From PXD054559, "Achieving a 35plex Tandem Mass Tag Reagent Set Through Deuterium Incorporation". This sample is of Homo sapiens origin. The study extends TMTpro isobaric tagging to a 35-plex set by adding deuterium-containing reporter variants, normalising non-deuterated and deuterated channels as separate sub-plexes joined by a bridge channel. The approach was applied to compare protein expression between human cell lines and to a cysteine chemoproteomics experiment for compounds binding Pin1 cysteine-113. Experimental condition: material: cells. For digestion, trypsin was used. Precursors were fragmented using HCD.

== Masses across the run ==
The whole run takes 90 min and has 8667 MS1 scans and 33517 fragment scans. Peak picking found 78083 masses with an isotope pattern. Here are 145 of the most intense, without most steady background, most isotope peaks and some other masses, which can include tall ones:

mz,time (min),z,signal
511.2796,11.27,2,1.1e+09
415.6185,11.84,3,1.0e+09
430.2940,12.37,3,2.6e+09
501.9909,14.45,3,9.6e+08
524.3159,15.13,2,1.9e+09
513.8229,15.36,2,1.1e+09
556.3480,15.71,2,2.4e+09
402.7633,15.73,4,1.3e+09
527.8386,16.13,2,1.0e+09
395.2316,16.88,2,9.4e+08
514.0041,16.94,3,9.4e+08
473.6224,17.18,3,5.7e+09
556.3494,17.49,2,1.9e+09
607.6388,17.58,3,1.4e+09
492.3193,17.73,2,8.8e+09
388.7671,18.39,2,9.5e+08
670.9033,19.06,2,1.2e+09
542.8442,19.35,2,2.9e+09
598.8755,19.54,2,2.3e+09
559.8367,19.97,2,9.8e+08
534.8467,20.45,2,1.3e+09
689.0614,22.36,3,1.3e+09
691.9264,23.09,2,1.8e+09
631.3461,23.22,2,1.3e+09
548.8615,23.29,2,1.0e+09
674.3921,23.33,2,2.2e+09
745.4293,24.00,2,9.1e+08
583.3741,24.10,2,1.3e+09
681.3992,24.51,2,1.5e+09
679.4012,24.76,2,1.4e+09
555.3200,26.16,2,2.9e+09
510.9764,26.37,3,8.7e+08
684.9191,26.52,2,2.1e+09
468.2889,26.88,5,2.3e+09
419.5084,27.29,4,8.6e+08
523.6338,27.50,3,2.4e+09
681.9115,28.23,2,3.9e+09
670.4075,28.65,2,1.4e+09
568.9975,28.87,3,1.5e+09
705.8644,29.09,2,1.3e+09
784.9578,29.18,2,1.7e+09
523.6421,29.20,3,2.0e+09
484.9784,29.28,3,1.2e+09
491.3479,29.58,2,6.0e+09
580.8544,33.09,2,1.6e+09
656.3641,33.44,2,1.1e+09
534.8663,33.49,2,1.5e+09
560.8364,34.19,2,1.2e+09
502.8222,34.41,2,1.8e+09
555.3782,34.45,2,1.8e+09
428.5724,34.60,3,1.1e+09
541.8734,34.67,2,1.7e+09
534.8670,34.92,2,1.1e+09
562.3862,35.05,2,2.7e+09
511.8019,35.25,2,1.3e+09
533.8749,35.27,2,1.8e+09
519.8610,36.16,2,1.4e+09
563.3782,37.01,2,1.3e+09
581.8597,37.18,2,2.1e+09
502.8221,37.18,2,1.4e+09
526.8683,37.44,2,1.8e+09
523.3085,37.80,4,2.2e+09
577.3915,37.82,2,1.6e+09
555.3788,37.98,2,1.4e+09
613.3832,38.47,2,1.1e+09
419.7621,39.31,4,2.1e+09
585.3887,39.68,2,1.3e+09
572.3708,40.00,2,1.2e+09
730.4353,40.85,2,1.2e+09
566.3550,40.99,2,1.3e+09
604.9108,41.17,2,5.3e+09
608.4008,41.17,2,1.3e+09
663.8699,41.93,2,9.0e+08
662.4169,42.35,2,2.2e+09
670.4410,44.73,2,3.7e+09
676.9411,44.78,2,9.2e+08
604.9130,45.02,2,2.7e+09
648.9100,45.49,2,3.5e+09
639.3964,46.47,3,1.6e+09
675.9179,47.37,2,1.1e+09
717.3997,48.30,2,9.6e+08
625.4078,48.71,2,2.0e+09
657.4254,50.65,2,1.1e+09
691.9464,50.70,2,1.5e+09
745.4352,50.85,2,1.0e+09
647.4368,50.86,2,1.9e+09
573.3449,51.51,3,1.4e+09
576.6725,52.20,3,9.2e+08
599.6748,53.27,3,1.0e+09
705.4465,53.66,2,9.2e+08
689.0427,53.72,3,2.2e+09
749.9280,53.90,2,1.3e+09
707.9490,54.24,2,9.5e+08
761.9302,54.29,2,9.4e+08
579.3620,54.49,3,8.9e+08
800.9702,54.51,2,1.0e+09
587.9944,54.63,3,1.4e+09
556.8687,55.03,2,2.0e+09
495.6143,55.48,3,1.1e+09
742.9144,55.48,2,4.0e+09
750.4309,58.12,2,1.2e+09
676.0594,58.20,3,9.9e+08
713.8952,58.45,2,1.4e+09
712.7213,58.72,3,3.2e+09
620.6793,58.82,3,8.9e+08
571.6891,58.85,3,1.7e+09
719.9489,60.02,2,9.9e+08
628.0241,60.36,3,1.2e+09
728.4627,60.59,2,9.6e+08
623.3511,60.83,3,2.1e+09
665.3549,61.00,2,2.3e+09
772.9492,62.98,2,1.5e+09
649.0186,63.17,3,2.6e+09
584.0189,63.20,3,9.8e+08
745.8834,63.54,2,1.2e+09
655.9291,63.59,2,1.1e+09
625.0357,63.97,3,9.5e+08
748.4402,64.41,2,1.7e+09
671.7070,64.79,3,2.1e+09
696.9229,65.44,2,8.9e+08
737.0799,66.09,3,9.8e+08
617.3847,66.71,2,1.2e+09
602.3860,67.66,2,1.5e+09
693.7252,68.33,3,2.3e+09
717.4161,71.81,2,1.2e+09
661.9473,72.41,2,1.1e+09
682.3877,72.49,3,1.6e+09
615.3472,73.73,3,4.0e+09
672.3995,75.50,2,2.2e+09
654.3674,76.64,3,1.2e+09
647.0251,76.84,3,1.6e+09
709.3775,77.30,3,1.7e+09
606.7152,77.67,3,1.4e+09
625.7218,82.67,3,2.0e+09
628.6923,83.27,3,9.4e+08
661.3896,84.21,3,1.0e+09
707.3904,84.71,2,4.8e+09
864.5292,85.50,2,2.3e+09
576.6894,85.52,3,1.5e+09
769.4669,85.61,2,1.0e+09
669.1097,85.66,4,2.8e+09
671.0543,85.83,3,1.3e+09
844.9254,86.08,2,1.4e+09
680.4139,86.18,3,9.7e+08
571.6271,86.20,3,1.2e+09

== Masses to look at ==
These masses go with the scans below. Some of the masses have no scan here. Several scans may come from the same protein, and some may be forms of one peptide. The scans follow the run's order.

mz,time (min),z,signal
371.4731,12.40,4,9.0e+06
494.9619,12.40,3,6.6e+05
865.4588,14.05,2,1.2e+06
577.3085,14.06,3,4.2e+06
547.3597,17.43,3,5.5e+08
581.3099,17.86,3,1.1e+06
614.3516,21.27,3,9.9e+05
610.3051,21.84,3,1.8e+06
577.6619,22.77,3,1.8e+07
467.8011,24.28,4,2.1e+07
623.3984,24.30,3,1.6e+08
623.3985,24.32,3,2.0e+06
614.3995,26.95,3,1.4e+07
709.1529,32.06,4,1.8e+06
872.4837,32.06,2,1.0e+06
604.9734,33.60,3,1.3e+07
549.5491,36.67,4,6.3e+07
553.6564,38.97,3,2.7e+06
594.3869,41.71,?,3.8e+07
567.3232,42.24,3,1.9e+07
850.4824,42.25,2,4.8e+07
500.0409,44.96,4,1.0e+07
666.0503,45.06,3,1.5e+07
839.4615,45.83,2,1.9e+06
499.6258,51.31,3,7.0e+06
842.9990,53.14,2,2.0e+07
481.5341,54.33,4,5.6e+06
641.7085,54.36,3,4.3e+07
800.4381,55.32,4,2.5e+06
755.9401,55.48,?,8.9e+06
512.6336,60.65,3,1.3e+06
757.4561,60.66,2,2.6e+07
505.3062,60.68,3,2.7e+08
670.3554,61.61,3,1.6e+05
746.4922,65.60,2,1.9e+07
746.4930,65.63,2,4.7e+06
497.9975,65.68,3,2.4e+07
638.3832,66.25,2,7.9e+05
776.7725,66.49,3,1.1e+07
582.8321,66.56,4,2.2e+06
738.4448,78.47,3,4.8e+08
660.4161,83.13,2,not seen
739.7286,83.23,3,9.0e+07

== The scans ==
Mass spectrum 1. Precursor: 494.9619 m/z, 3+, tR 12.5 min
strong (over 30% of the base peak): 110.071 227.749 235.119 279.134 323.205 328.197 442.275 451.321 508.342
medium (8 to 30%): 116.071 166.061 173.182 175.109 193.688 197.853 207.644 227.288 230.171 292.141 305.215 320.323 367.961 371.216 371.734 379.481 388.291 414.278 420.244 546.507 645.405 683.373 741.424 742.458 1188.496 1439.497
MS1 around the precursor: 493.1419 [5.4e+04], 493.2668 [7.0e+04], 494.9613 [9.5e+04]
Annotated peaks:
451.321  y1
508.342  y2
645.405  y3
323.205  y3^2
742.458  y4
371.734  y4^2
442.275  b1
741.424  b4
371.216  b4^2
414.278  a1
235.119  int. PH
292.141  int. PHG
110.071  imm. H
305.215  tag ion
Candidates:
1. [+304.2071]-HLGEPHGK[+304.2071] (prob. 0.99)
Source protein: Elongin-A (ELOA, Q14241)

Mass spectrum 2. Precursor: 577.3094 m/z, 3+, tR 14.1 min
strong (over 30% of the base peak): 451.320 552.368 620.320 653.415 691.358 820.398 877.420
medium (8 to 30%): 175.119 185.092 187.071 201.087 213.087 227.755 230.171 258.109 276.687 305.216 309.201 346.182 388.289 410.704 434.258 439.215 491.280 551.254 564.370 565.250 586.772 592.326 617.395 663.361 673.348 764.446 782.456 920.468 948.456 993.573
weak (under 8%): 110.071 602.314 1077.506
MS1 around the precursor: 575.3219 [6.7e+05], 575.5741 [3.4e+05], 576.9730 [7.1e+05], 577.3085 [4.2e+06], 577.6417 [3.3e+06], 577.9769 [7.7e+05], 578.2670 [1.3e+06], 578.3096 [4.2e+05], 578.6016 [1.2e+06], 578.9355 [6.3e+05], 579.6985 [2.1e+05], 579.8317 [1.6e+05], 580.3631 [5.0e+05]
Annotated peaks:
451.320  y1
552.368  y2
276.687  y2^2
653.415  y3
782.456  y4
434.258  b1
491.280  b2
620.320  b3
691.358  b4
820.398  b5
877.420  b6
948.456  b7
1077.506  b8
764.446  y4-18
602.314  b3-18
673.348  b4-18
592.326  a3
663.361  a4
920.468  a7
187.071  int. GE
201.087  int. EA
258.109  int. GEA
305.216  tag ion
Candidates:
1. [+304.2071]-EGEAEGAETTK[+304.2071] (prob. 0.99)
Source protein: Serine/threonine-protein kinase Chk2 (CHEK2, O96017)

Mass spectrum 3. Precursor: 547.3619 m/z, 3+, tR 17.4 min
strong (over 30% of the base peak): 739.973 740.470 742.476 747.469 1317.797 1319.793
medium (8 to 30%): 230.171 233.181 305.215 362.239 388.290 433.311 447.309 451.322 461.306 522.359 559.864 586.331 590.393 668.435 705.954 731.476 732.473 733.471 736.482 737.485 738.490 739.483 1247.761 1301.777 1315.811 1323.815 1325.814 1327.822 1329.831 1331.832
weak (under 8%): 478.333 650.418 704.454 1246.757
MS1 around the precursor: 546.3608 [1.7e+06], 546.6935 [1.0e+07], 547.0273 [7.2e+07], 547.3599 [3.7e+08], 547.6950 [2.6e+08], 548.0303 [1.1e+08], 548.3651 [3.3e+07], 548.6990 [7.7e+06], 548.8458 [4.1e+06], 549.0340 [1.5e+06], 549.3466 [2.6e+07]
Annotated peaks:
451.322  y1
522.359  y2
650.418  y3
747.469  y4
590.393  y5^2
362.239  b1
461.306  b2
447.309  b3^2
559.864  b5^2
433.311  a2
305.215  tag ion
Candidates:
1. [+304.2071]-GVK[+304.2071]PQAK[+304.2071] (prob. 0.99)
Source protein: Nucleolar and coiled-body phosphoprotein 1 (NOLC1, Q14978)

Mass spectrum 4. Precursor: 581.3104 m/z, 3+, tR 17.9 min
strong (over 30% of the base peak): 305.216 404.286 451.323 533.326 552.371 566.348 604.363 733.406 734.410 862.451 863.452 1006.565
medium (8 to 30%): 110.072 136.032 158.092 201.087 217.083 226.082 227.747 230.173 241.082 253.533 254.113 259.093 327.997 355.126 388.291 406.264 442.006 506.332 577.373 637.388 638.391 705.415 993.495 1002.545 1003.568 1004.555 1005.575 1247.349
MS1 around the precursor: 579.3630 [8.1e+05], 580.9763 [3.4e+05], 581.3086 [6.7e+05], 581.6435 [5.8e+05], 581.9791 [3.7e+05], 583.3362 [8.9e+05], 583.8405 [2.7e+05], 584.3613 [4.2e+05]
Annotated peaks:
451.323  y1
566.348  y2
637.388  y3
404.286  b1
533.326  b2
604.363  b3
733.406  b4
862.451  b5
734.410  y4-17
863.452  y5-17
705.415  a4
201.087  int. EA
241.082  int. EE-18
259.093  int. EE
305.216  tag ion
Candidates:
1. [+304.2071]-VEAEEENADK[+304.2071] (prob. 0.99)
Source protein: DNA-binding protein SATB2 (SATB2, Q9UPW6)

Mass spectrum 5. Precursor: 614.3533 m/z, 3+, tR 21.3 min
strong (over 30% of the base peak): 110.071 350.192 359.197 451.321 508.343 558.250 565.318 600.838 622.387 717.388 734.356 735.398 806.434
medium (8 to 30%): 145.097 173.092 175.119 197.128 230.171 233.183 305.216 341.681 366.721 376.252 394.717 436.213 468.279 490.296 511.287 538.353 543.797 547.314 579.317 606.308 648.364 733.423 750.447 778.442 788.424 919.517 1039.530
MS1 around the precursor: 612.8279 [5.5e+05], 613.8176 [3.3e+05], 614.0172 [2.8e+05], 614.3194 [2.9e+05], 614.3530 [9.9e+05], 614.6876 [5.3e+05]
Annotated peaks:
451.321  y1
508.343  y2
622.387  y3
750.447  y4
376.252  b1
490.296  b2
547.314  b3
648.364  b4
735.398  b5
806.434  b6
919.517  b7
733.423  y4-17
717.388  b5-18
788.424  b6-18
778.442  a6
145.097  int. TA-28
173.092  int. TA
305.216  tag ion
Candidates:
1. [+304.2071]-ANGTSALTAQNGK[+304.2071] (prob. 0.99)
Source protein: Nucleolar and coiled-body phosphoprotein 1 (NOLC1, Q14978)

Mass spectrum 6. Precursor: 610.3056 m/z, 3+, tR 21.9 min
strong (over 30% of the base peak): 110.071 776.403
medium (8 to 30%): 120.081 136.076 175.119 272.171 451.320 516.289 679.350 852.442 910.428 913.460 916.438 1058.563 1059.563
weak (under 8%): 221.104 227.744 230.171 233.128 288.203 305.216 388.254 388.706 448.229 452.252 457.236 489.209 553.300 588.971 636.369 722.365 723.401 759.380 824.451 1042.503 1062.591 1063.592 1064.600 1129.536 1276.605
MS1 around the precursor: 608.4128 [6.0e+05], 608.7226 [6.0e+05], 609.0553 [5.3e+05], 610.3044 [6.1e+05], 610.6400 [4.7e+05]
Annotated peaks:
175.119  y1
288.203  y2
516.289  y4
679.350  y5
776.403  y6
388.706  y6^2
913.460  y7
457.236  y7^2
1042.503  y8
1129.536  y9
1276.605  y10
452.252  b1
553.300  b2
916.438  b5
759.380  y6-17
636.369  b3-64
723.401  b4-64
852.442  b5-64
588.971  p-64^3
489.209  int. PYNN
110.071  imm. H
120.081  imm. F
136.076  imm. Y
305.216  tag ion
Candidates:
1. [+304.2071]-M[+15.9949]TFSEHPYNNLR (prob. 0.99)
Source protein: Cyclin-dependent kinase 11A (CDK11A, Q9UQ88) (or a close relative)

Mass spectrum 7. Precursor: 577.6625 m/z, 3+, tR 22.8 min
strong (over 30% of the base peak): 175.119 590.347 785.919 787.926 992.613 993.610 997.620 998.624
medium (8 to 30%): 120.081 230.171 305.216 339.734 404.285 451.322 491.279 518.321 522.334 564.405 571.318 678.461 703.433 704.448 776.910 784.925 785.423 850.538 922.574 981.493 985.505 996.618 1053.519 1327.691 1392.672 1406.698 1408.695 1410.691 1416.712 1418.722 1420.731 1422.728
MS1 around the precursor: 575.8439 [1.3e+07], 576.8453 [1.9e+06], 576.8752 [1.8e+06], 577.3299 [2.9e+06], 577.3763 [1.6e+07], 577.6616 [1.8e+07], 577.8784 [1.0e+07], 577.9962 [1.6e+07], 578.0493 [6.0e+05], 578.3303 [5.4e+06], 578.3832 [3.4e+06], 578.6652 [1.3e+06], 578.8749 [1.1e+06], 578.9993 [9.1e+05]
Annotated peaks:
175.119  y1
678.461  y3
339.734  y3^2
571.318  y7^2
1327.691  y9
404.285  b1
590.347  b3
1053.519  b7
120.081  imm. F
305.216  tag ion
Candidates:
1. [+304.2071]-VADNSFDAK[+304.2071]R (prob. 0.90)
Source protein: Nucleolar and coiled-body phosphoprotein 1 (NOLC1, Q14978)

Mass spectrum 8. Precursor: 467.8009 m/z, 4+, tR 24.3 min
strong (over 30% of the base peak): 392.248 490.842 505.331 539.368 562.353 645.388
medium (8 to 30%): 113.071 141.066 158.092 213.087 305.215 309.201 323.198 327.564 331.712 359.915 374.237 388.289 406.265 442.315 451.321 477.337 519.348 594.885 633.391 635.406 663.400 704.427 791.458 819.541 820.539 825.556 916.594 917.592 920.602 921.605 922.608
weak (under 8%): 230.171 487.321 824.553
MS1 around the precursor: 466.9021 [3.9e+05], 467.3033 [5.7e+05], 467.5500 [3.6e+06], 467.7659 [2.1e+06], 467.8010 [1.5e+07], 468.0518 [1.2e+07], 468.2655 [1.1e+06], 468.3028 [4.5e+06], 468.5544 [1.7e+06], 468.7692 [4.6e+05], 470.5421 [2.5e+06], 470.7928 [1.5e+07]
Annotated peaks:
451.321  y1
442.315  y2^2
490.842  y3^2
327.564  y3^3
539.368  y4^2
359.915  y4^3
392.248  b1
505.331  b2
562.353  b3
663.400  b4
791.458  b5
594.885  y5-17^2
487.321  b2-18
645.388  b4-18
477.337  a2
635.406  a4
305.215  tag ion
Candidates:
1. [+304.2071]-SLGTQPPK[+304.2071]K[+304.2071] (prob. 0.99)
Source protein: Nucleolar and coiled-body phosphoprotein 1 (NOLC1, Q14978)

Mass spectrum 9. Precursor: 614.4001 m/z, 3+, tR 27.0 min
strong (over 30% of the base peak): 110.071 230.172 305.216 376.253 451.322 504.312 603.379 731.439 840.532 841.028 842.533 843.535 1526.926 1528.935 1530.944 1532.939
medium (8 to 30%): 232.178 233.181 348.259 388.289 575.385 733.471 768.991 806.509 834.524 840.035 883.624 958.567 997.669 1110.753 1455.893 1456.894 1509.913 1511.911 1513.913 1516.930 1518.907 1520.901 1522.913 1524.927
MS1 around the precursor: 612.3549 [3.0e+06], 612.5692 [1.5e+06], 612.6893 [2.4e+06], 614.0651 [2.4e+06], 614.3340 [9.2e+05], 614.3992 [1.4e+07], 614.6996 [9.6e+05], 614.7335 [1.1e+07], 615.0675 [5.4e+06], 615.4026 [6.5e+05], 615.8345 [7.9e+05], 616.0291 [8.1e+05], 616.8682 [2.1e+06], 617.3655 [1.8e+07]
Annotated peaks:
451.322  y1
883.624  y2
997.669  y3
1110.753  y4
733.471  y7^2
376.253  b1
504.312  b2
603.379  b3
731.439  b4
958.567  b6
348.259  a1
575.385  a3
305.216  tag ion
Candidates:
1. [+304.2071]-AQVQLNK[+304.2071]K[+304.2071] (prob. 0.99)
Source protein: DNA topoisomerase 2-alpha (TOP2A, P11388)

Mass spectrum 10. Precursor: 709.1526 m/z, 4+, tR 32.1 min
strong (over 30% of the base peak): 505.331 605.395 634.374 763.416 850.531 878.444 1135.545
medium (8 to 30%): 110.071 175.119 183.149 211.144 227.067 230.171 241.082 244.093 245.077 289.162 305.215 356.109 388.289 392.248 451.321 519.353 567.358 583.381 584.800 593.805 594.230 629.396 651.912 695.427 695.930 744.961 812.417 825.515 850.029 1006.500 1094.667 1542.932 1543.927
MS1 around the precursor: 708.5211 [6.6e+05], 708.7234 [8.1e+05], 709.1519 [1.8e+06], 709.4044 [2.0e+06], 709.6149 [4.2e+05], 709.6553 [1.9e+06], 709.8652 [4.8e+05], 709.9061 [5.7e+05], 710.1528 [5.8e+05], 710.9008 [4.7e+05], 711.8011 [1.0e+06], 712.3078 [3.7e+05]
Annotated peaks:
451.321  y1
605.395  y3
519.353  y4^2
583.381  y5^2
651.912  y6^2
695.427  y7^2
744.961  y8^2
850.029  y10^2
392.248  b1
505.331  b2
634.374  b3
763.416  b4
878.444  b5
1006.500  b6
1135.545  b7
183.149  int. PI-28
211.144  int. PI
227.067  int. ED-18
244.093  int. DQ
245.077  int. ED
110.071  imm. H
305.215  tag ion
695.930  y7^2 13C
850.531  y10^2 13C
Candidates:
1. [+304.2071]-SLEEDQEPIVSHQK[+304.2071]PGK[+304.2071] (prob. 0.99)
Source protein: Elongin-A (ELOA, Q14241)

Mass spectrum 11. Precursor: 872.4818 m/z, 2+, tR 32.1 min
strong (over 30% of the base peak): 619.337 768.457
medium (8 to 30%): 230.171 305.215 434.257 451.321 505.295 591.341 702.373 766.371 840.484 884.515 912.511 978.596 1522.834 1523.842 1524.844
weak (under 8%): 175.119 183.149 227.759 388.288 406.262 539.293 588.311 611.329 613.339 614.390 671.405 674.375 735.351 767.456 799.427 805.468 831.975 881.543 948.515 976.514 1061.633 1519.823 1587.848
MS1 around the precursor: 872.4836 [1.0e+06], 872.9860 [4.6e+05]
Annotated peaks:
451.321  y1
614.390  y2
671.405  y3
768.457  y4
881.543  y5
978.596  y6
434.257  b1
505.295  b2
619.337  b3
766.371  b4
976.514  b6
1061.633  y7-64
702.373  b4-64
799.427  b5-64
912.511  b6-64
406.262  a1
591.341  a3
948.515  a6
840.484  p-64^2
305.215  tag ion
Candidates:
1. [+304.2071]-EANM[+15.9949]PLPGYK[+304.2071] (prob. 0.99)
Source protein: Plastin-3 (PLS3, P13797)

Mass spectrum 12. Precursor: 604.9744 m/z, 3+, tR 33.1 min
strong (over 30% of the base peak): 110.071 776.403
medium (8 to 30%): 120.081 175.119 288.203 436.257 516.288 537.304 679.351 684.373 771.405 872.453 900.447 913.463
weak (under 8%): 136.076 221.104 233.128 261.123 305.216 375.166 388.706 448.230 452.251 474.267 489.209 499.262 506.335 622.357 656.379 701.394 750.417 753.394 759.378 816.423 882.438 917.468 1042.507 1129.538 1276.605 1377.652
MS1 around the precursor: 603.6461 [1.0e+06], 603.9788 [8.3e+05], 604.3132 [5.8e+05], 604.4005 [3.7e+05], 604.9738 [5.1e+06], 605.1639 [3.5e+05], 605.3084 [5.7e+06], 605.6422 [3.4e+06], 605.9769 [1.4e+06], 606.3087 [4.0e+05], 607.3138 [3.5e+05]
Compared with scan 6, this peptide measures about 15.99 Da lighter. The peaks in common include scan 6's y4, y5, y6, y6^2, y7, y8, y9 and y10. Moved by the same mass: that scan's b1 to 436.257, b2 to 537.304, b5 to 900.447.
Annotated peaks:
175.119  y1
288.203  y2
516.288  y4
679.351  y5
776.403  y6
388.706  y6^2
913.463  y7
1042.507  y8
1129.538  y9
1276.605  y10
1377.652  y11
436.257  b1
537.304  b2
684.373  b3
771.405  b4
900.447  b5
499.262  y4-17
759.378  y6-17
753.394  b4-18
882.438  b5-18
656.379  a3
872.453  a5
233.128  int. PY-28
261.123  int. PY
375.166  int. PYN
489.209  int. PYNN
110.071  imm. H
120.081  imm. F
136.076  imm. Y
305.216  tag ion
Candidates:
1. [+304.2071]-MTFSEHPYNNLR (prob. 0.99)
Source protein: Cyclin-dependent kinase 11A (CDK11A, Q9UQ88) (or a close relative)

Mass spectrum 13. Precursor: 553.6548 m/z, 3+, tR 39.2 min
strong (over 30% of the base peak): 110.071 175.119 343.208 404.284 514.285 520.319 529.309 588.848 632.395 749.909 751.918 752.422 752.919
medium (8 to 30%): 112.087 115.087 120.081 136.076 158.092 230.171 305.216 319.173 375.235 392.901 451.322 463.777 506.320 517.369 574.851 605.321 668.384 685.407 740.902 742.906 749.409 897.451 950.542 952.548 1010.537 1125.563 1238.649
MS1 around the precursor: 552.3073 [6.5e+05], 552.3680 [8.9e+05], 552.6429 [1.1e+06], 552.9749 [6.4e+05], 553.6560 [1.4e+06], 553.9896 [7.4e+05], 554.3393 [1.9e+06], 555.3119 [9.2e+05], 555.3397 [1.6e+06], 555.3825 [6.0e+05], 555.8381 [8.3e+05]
Annotated peaks:
175.119  y1
319.173  y3
529.309  y5
685.407  y6
343.208  y6^2
514.285  y9^2
404.284  b1
517.369  b2
632.395  b3
158.092  y1-17
668.384  y6-17
897.451  y8-17
1010.537  y9-17
1125.563  y10-17
1238.649  y11-17
112.087  imm. R-17
305.216  tag ion
Candidates:
1. [+304.2071]-VIDLNDRPIGSR (prob. 0.99)
Source protein: RNA-binding protein 12 (RBM12, Q9NTZ6)

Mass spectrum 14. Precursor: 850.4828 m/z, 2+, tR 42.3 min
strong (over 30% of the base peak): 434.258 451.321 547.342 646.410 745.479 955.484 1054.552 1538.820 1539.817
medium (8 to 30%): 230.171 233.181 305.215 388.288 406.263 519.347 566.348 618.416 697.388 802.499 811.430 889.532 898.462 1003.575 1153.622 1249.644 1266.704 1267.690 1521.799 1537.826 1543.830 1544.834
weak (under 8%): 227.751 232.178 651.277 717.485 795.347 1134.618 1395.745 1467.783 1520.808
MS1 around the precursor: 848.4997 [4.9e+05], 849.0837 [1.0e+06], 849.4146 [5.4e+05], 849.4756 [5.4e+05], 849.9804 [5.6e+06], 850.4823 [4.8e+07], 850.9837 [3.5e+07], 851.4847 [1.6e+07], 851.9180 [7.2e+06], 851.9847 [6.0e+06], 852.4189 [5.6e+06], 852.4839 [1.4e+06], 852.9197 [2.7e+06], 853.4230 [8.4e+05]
Annotated peaks:
451.321  y1
566.348  y2
697.388  y3
811.430  y4
898.462  y5
955.484  y6
1054.552  y7
1153.622  y8
1266.704  y9
434.258  b1
547.342  b2
646.410  b3
745.479  b4
802.499  b5
889.532  b6
1003.575  b7
1134.618  b8
1249.644  b9
406.263  a1
519.347  a2
618.416  a3
717.485  a4
305.215  tag ion
Candidates:
1. [+304.2071]-EIVVGSNMDK[+304.2071] (prob. 0.99)
Source protein: Cyclin-dependent kinase 11A (CDK11A, Q9UQ88) (or a close relative)

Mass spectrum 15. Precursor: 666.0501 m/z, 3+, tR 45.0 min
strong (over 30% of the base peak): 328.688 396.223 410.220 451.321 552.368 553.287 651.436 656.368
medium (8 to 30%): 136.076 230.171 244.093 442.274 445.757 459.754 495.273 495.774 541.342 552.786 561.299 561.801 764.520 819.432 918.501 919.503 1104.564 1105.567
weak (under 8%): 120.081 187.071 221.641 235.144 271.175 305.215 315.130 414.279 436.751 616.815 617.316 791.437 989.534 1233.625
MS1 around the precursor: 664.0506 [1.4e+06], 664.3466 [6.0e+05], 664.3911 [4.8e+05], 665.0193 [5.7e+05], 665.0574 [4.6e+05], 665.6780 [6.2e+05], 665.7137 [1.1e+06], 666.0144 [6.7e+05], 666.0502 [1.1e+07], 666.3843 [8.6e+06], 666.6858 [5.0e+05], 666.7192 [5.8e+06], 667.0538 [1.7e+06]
Annotated peaks:
451.321  y1
552.368  y2
651.436  y3
764.520  y4
442.274  b1
221.641  b1^2
541.342  b2
271.175  b2^2
656.368  b3
328.688  b3^2
819.432  b4
410.220  b4^2
918.501  b5
459.754  b5^2
989.534  b6
495.273  b6^2
1104.564  b7
552.786  b7^2
616.815  b8^2
414.279  a1
791.437  a4
187.071  int. AD
244.093  int. DQ
315.130  int. ADQ
136.076  imm. Y
305.215  tag ion
495.774  b6^2 13C
553.287  b7^2 13C
919.503  b5 13C
1105.567  b7 13C
Candidates:
1. [+304.2071]-HVDYVADQIVTK[+304.2071] (prob. 0.99)
Source protein: DNA topoisomerase 2-alpha (TOP2A, P11388)

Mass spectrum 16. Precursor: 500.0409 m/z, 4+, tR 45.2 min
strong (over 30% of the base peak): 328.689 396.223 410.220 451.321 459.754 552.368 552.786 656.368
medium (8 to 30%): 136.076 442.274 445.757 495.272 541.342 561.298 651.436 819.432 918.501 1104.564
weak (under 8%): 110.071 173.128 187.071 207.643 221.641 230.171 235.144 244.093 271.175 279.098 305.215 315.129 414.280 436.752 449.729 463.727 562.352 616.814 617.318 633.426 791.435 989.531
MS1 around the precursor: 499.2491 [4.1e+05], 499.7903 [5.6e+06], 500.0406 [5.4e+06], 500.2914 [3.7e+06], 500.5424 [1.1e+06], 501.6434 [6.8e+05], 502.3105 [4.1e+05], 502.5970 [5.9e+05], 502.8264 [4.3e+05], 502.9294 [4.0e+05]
Annotated peaks:
451.321  y1
552.368  y2
651.436  y3
442.274  b1
221.641  b1^2
541.342  b2
271.175  b2^2
656.368  b3
328.689  b3^2
819.432  b4
410.220  b4^2
918.501  b5
459.754  b5^2
989.531  b6
495.272  b6^2
1104.564  b7
552.786  b7^2
616.814  b8^2
633.426  y3-18
414.280  a1
791.435  a4
187.071  int. AD
244.093  int. DQ
279.098  int. DY
315.129  int. ADQ
110.071  imm. H
136.076  imm. Y
305.215  tag ion
617.318  b8^2 13C
Candidates:
1. [+304.2071]-HVDYVADQIVTK[+304.2071] as its M+1 isotope (prob. 0.99)
Source protein: DNA topoisomerase 2-alpha (TOP2A, P11388)

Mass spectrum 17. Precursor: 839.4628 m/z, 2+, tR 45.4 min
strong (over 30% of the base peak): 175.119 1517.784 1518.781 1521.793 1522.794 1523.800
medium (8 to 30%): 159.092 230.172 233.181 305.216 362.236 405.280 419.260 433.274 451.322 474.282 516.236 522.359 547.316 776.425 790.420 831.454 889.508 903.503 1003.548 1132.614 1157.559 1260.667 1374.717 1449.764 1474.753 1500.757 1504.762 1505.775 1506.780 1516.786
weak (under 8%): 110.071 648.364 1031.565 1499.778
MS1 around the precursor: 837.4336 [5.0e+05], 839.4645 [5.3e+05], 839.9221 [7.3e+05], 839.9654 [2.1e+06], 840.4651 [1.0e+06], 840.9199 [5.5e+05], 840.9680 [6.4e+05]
Annotated peaks:
451.322  y1
522.359  y2
362.236  b1
433.274  b2
405.280  a2
305.216  tag ion
Candidates:
1. [+304.2071]-GAFGEQFDAK[+304.2071] (prob. 0.70)
2. [+304.2071]-QNQRALNRAM[+15.9949]R (prob. 0.10)
Different peptides fit this precursor.
Source protein: Transcriptional-regulating factor 1 (TRERF1, Q96PN7), if the peptide is right

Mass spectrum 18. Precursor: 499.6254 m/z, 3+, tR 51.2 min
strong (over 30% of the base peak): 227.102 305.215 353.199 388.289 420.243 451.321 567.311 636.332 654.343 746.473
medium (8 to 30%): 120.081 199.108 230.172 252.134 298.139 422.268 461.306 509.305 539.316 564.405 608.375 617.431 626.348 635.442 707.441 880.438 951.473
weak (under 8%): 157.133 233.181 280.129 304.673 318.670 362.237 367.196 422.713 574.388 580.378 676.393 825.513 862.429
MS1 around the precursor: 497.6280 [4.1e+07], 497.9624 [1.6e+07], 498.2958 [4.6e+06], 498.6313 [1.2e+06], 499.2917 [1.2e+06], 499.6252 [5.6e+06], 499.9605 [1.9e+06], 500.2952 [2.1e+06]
Annotated peaks:
451.321  y1
564.405  y2
635.442  y3
362.237  b1
862.429  b5
617.431  y3-18
746.473  y4-18
305.215  tag ion
Candidates:
1. [+304.2071]-GQNEEALK[+304.2071] (prob. 0.90)
Source protein: Antiviral innate immune response effector IFIT1 (IFIT1, P09914)

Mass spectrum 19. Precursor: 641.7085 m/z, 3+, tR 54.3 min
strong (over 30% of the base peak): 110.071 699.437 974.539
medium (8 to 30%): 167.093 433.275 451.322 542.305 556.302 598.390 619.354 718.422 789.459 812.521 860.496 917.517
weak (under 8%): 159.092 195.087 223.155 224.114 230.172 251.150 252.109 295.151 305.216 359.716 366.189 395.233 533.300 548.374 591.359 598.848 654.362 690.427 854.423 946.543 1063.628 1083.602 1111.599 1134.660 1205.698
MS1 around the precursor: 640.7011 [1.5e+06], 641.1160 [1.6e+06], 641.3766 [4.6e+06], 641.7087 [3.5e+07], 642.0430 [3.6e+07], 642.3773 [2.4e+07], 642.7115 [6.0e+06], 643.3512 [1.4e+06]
Annotated peaks:
451.322  y1
598.390  y2
699.437  y3
812.521  y4
1063.628  y7
1134.660  y8
1205.698  y9
433.275  b1
619.354  b2
718.422  b3
789.459  b4
860.496  b5
917.517  b6
974.539  b7
1111.599  b8
556.302  b8^2
654.362  b10-18^2
591.359  a2
690.427  a3
946.543  a7
1083.602  a8
167.093  int. GH-28
195.087  int. GH
223.155  int. HI-28
251.150  int. HI
252.109  int. GGH
110.071  imm. H
159.092  imm. W
305.216  tag ion
Candidates:
1. [+304.2071]-QWVAAGGHITFK[+304.2071] (prob. 0.99)
Source protein: RNA-binding protein 12 (RBM12, Q9NTZ6)

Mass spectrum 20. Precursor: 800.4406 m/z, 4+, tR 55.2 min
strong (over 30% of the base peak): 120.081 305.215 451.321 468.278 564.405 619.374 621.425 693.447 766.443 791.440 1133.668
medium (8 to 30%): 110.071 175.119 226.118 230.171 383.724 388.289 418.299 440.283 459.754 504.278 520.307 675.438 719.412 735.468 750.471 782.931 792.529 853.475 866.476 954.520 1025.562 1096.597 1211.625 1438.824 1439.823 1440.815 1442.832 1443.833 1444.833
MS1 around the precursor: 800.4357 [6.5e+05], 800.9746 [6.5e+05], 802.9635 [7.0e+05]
Annotated peaks:
451.321  y1
564.405  y2
621.425  y3
750.471  y4
418.299  b1
719.412  b7^2
791.440  b9^2
782.931  b9-17^2
305.215  tag ion
Candidates:
1. [+304.2071]-IK[+304.2071]NENTEGSPQEDGVELEGLK[+304.2071] (prob. 0.90)
Source protein: DNA topoisomerase 2-alpha (TOP2A, P11388)

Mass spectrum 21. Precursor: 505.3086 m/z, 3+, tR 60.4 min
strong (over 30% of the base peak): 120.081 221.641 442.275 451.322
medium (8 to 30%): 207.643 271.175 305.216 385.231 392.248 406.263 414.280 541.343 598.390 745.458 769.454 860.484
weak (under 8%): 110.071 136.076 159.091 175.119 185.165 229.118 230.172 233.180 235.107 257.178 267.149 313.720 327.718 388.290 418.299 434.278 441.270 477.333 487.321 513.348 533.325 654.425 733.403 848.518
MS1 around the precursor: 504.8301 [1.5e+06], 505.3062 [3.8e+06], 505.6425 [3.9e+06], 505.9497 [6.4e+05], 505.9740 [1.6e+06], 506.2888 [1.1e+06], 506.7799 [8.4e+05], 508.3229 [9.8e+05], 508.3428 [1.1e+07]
Annotated peaks:
451.322  y1
598.390  y2
745.458  y3
860.484  y4
442.275  b1
221.641  b1^2
541.343  b2
271.175  b2^2
654.425  b3
327.718  b3^2
769.454  b4
385.231  b4^2
414.280  a1
513.348  a2
229.118  int. ID
110.071  imm. H
120.081  imm. F
305.216  tag ion
Candidates:
1. [+304.2071]-HVIDFFK[+304.2071] (prob. 0.99)
Source protein: RNA-binding protein 12 (RBM12, Q9NTZ6)

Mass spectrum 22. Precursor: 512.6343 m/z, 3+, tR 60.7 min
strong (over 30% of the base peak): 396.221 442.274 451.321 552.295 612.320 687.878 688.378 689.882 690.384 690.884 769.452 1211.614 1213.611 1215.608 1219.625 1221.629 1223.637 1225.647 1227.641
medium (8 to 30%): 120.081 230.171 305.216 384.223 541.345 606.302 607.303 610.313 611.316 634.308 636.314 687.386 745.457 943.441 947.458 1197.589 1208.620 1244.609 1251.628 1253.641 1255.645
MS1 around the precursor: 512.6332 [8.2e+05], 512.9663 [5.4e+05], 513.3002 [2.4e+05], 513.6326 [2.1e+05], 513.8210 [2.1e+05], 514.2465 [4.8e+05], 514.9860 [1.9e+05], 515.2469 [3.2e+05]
Annotated peaks:
451.321  y1
745.457  y3
442.274  b1
541.345  b2
396.221  b4^2
120.081  imm. F
305.216  tag ion
Candidates:
1. [+304.2071]-HVIDFFK[+304.2071] and a sodium ion in place of a proton (+21.982 Da), position not fixed by the fragments (prob. 0.40)
Source protein: RNA-binding protein 12 (RBM12, Q9NTZ6), if the peptide is right

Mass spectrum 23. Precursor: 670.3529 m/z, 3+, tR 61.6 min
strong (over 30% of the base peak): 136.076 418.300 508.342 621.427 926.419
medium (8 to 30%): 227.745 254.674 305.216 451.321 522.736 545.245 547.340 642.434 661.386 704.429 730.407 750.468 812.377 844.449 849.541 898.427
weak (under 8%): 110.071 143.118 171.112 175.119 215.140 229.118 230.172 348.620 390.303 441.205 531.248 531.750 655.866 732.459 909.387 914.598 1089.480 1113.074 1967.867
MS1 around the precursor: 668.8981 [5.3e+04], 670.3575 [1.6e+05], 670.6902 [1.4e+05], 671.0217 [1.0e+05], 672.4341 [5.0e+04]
Annotated peaks:
451.321  y1
508.342  y2
254.674  y2^2
621.427  y3
750.468  y4
849.541  y5
418.300  b1
547.340  b2
661.386  b3
812.377  b4
926.419  b5
1089.480  b6
732.459  y4-18
909.387  b5-17
390.303  a1
898.427  a5
143.118  int. AV-28
171.112  int. AV
229.118  int. VE
136.076  imm. Y
305.216  tag ion
Candidates:
1. [+304.2071]-LENC[+47.9847]NYAVELGK[+304.2071] (prob. 0.80)
2. [+304.2071]-IENC[+47.9847]NYAVELGK[+304.2071] (prob. 0.10)
The I/L forms fit the peaks equally well.
Source protein: Plastin-3 (PLS3, P13797) (or a close relative)

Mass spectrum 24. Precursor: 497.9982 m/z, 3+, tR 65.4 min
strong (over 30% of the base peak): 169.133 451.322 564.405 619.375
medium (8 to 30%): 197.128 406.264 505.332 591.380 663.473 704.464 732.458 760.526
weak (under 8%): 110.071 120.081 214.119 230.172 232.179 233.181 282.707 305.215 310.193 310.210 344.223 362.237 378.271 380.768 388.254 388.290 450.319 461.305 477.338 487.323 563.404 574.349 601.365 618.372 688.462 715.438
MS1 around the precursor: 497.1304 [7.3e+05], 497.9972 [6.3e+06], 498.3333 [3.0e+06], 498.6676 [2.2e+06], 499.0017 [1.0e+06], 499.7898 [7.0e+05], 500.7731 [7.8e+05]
Annotated peaks:
451.322  y1
564.405  y2
282.707  y2^2
663.473  y3
760.526  y4
380.768  y4^2
406.264  b1
505.332  b2
619.375  b3
732.458  b4
487.323  b2-18
601.365  b3-18
715.438  b4-17
378.271  a1
477.338  a2
591.380  a3
704.464  a4
169.133  int. PV-28
197.128  int. PV
214.119  int. VN
305.215  tag ion
Candidates:
1. [+304.2071]-TVNIPVLK[+304.2071] (prob. 0.99)
Source protein: tRNA (guanine(37)-N(1))-methyltransferase (TRMT5, Q32P41)

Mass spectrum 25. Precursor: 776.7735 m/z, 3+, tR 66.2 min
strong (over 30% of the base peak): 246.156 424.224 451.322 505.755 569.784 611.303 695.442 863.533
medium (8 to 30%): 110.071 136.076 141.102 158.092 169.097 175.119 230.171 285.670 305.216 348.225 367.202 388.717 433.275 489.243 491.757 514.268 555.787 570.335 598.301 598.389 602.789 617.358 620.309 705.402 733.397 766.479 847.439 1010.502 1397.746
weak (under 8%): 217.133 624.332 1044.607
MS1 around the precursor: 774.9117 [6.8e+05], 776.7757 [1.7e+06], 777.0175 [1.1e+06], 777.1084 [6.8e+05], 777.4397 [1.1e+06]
Annotated peaks:
451.322  y1
598.389  y2
695.442  y3
348.225  y3^2
766.479  y4
863.533  y5
433.275  b1
570.335  b2
285.670  b2^2
733.397  b3
367.202  b3^2
847.439  b4
424.224  b4^2
1010.502  b5
505.755  b5^2
569.784  b6^2
620.309  b7^2
611.303  b7-18^2
705.402  a3
141.102  int. PA-28
169.097  int. PA
110.071  imm. H
136.076  imm. Y
305.216  tag ion
Candidates:
1. [+304.2071]-QHYNYQTILPAPFK[+304.2071] (prob. 0.99)
Source protein: Myocardin-related transcription factor B (MRTFB, Q9ULH7)

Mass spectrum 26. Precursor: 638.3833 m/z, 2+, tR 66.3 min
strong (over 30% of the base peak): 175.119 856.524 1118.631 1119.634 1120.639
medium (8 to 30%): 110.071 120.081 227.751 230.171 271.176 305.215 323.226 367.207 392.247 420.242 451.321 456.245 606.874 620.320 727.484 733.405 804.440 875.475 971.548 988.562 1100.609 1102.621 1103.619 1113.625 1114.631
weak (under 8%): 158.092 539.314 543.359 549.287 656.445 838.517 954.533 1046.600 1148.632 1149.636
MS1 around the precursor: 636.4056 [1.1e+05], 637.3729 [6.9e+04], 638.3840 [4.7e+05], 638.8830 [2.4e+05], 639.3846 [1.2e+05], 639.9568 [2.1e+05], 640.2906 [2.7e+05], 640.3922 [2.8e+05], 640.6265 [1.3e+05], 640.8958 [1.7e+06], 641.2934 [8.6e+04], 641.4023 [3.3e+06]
Annotated peaks:
175.119  y1
543.359  y5
656.445  y6
727.484  y7
856.524  y8
420.242  b1
549.287  b2
620.320  b3
733.405  b4
804.440  b5
875.475  b6
988.562  b7
158.092  y1-17
271.176  y2-17
838.517  y8-18
392.247  a1
305.215  tag ion
Candidates:
1. [+304.2071]-N[+0.9840]EALAALLR (prob. 0.99)
Source protein: Plastin-3 (PLS3, P13797)

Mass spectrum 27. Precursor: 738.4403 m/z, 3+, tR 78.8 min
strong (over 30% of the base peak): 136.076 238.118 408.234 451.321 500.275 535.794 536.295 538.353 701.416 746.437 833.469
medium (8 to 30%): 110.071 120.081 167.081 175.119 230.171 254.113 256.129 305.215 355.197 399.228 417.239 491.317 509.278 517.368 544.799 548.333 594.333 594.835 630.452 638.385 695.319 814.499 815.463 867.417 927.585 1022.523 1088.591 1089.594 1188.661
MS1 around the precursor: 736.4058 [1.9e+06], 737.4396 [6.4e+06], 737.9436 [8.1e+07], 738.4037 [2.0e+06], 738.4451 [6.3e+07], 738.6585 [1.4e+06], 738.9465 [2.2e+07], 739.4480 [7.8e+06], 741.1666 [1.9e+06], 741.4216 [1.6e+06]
Annotated peaks:
451.321  y1
538.353  y2
701.416  y3
814.499  y4
927.585  y5
491.317  b2
548.333  b3
746.437  b5
833.469  b6
1088.591  b9
815.463  b6-18
238.118  int. GPT-18
256.129  int. GPT
355.197  int. VGPT
136.076  imm. Y
305.215  tag ion
1089.594  b9 13C
Candidates:
1. [+304.2071]-SVGPTSPSAVVLLYSK[+304.2071] (prob. 0.99)
Source protein: Dihydroxyacetone phosphate acyltransferase (GNPAT, O15228)

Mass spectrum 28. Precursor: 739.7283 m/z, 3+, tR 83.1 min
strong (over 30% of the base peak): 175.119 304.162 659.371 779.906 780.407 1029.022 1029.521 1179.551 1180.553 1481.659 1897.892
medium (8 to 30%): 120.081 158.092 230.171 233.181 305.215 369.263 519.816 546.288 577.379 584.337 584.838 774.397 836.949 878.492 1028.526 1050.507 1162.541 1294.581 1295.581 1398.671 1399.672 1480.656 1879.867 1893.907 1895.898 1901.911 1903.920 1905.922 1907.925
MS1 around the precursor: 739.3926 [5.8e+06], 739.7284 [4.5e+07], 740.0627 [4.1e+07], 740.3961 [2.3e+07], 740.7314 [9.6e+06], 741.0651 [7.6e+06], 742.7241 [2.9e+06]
Annotated peaks:
175.119  y1
304.162  y2
546.288  y4
659.371  y5
774.397  y6
1050.507  y8
1179.551  y9
1294.581  y10
1480.656  y11
369.263  b1^2
519.816  b3^2
584.337  b4^2
779.906  b7^2
158.092  y1-17
120.081  imm. F
305.215  tag ion
584.838  b4^2 13C
1180.553  y9 13C
1295.581  y10 13C
Candidates:
1. [+304.2071]-K[+304.2071]WDEFEDILEER (prob. 0.99)
Source protein: Dihydroxyacetone phosphate acyltransferase (GNPAT, O15228)

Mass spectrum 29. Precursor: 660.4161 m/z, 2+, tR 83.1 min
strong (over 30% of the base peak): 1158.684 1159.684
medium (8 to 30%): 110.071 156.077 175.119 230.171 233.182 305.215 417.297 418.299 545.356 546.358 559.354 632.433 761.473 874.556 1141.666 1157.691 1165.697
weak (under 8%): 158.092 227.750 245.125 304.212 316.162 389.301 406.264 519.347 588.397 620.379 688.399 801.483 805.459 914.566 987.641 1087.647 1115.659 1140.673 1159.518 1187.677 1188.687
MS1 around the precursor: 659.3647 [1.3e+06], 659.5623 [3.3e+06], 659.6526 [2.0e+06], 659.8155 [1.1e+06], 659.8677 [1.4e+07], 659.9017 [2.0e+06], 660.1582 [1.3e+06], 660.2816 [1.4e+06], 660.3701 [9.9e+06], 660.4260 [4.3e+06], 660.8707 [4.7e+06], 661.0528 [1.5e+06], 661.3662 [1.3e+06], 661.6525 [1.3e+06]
Annotated peaks:
175.119  y1
559.354  y5
688.399  y6
801.483  y7
914.566  y8
406.264  b1
519.347  b2
632.433  b3
761.473  b4
874.556  b5
987.641  b6
158.092  y1-17
245.125  y2-17
316.162  y3-17
305.215  tag ion
Candidates:
1. [+304.2071]-TLIEILASR (prob. 0.99)
Source protein: Annexin A1 (ANXA1, P04083)

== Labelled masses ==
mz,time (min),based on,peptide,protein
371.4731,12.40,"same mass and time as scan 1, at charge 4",[+304.2071]-HLGEPHGK[+304.2071],ELOA
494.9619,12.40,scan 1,[+304.2071]-HLGEPHGK[+304.2071],ELOA
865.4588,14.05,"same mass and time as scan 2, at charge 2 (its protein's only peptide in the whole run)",[+304.2071]-EGEAEGAETTK[+304.2071],CHEK2 (rests on one peptide)
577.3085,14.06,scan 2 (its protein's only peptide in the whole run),[+304.2071]-EGEAEGAETTK[+304.2071],CHEK2 (rests on one peptide)
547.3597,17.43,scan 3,[+304.2071]-GVK[+304.2071]PQAK[+304.2071],NOLC1
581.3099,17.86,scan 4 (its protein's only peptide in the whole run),[+304.2071]-VEAEEENADK[+304.2071],SATB2 (rests on one peptide)
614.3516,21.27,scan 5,[+304.2071]-ANGTSALTAQNGK[+304.2071],NOLC1
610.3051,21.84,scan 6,[+304.2071]-M[+15.9949]TFSEHPYNNLR,CDK11A (or a close relative)
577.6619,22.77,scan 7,[+304.2071]-VADNSFDAK[+304.2071]R,NOLC1
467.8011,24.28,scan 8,[+304.2071]-SLGTQPPK[+304.2071]K[+304.2071],NOLC1
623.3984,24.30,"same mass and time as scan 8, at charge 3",[+304.2071]-SLGTQPPK[+304.2071]K[+304.2071],NOLC1
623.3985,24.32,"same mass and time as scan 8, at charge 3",[+304.2071]-SLGTQPPK[+304.2071]K[+304.2071],NOLC1
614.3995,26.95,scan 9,[+304.2071]-AQVQLNK[+304.2071]K[+304.2071],TOP2A
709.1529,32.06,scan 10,[+304.2071]-SLEEDQEPIVSHQK[+304.2071]PGK[+304.2071],ELOA
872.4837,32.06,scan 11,[+304.2071]-EANM[+15.9949]PLPGYK[+304.2071],PLS3
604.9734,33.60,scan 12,[+304.2071]-MTFSEHPYNNLR,CDK11A (or a close relative)
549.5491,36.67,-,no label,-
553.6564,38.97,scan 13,[+304.2071]-VIDLNDRPIGSR,RBM12
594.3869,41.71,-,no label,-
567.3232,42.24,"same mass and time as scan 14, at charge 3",[+304.2071]-EIVVGSNMDK[+304.2071],CDK11A (or a close relative)
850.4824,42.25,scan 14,[+304.2071]-EIVVGSNMDK[+304.2071],CDK11A (or a close relative)
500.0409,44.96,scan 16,[+304.2071]-HVDYVADQIVTK[+304.2071] as its M+1 isotope,TOP2A
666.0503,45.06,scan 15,[+304.2071]-HVDYVADQIVTK[+304.2071],TOP2A
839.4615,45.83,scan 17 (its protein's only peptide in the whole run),[+304.2071]-GAFGEQFDAK[+304.2071] (uncertain),"TRERF1, if the peptide is right (rests on one peptide)"
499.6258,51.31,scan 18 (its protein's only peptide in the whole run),[+304.2071]-GQNEEALK[+304.2071],IFIT1 (rests on one peptide)
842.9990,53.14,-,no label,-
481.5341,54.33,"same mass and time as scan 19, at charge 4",[+304.2071]-QWVAAGGHITFK[+304.2071],RBM12
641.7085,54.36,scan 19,[+304.2071]-QWVAAGGHITFK[+304.2071],RBM12
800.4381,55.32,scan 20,[+304.2071]-IK[+304.2071]NENTEGSPQEDGVELEGLK[+304.2071],TOP2A
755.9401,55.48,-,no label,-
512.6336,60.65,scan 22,[+304.2071]-HVIDFFK[+304.2071] + a sodium ion in place of a proton (+21.982 Da) (site open) (only a guess),"RBM12, if the peptide is right"
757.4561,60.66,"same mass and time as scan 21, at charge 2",[+304.2071]-HVIDFFK[+304.2071],RBM12
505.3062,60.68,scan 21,[+304.2071]-HVIDFFK[+304.2071],RBM12
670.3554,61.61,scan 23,[+304.2071]-LENC[+47.9847]NYAVELGK[+304.2071] (I or L uncertain),PLS3 (or a close relative)
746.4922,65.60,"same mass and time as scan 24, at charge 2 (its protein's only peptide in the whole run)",[+304.2071]-TVNIPVLK[+304.2071],TRMT5 (rests on one peptide)
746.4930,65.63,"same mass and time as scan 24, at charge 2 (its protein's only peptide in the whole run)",[+304.2071]-TVNIPVLK[+304.2071],TRMT5 (rests on one peptide)
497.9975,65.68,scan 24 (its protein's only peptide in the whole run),[+304.2071]-TVNIPVLK[+304.2071],TRMT5 (rests on one peptide)
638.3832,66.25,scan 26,[+304.2071]-N[+0.9840]EALAALLR,PLS3
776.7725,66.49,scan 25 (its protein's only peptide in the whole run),[+304.2071]-QHYNYQTILPAPFK[+304.2071],MRTFB (rests on one peptide)
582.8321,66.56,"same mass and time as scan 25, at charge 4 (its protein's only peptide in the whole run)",[+304.2071]-QHYNYQTILPAPFK[+304.2071],MRTFB (rests on one peptide)
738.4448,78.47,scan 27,[+304.2071]-SVGPTSPSAVVLLYSK[+304.2071],GNPAT
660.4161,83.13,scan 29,[+304.2071]-TLIEILASR,ANXA1
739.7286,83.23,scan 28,[+304.2071]-K[+304.2071]WDEFEDILEER,GNPAT

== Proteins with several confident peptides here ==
- Scans 1 and 10: 2 peptides of Elongin-A (ELOA, Q14241). These scans cover residues 196-212 and 229-236 of its 772 residues.
- Scans 3, 5, 7 and 8: 4 peptides of Nucleolar and coiled-body phosphoprotein 1 (NOLC1, Q14978). These scans cover residues 149-155, 303-311, 546-558 and 639-648 of its 699 residues.
- Scans 6, 12 and 14: 2 peptides of Cyclin-dependent kinase 11A (CDK11A, Q9UQ88). These scans cover residues 490-499 and 662-673 of its 783 residues. Each could also come from a close relative.
- Scans 9, 15, 16 and 20: 3 peptides of DNA topoisomerase 2-alpha (TOP2A, P11388). These scans cover residues 325-336, 419-426 and 1239-1259 of its 1531 residues.
- Scans 11, 23 and 26: 3 peptides of Plastin-3 (PLS3, P13797). These scans cover residues 43-52, 248-256 and 460-471 of its 630 residues. 1 of the peptides could also come from a close relative.
- Scans 13, 19 and 21: 3 peptides of RNA-binding protein 12 (RBM12, Q9NTZ6). These scans cover residues 381-392, 445-451 and 914-925 of its 932 residues. Scan 22 may belong here too.
- Scans 27 and 28: 2 peptides of Dihydroxyacetone phosphate acyltransferase (GNPAT, O15228). These scans cover residues 12-27 and 31-42 of its 680 residues.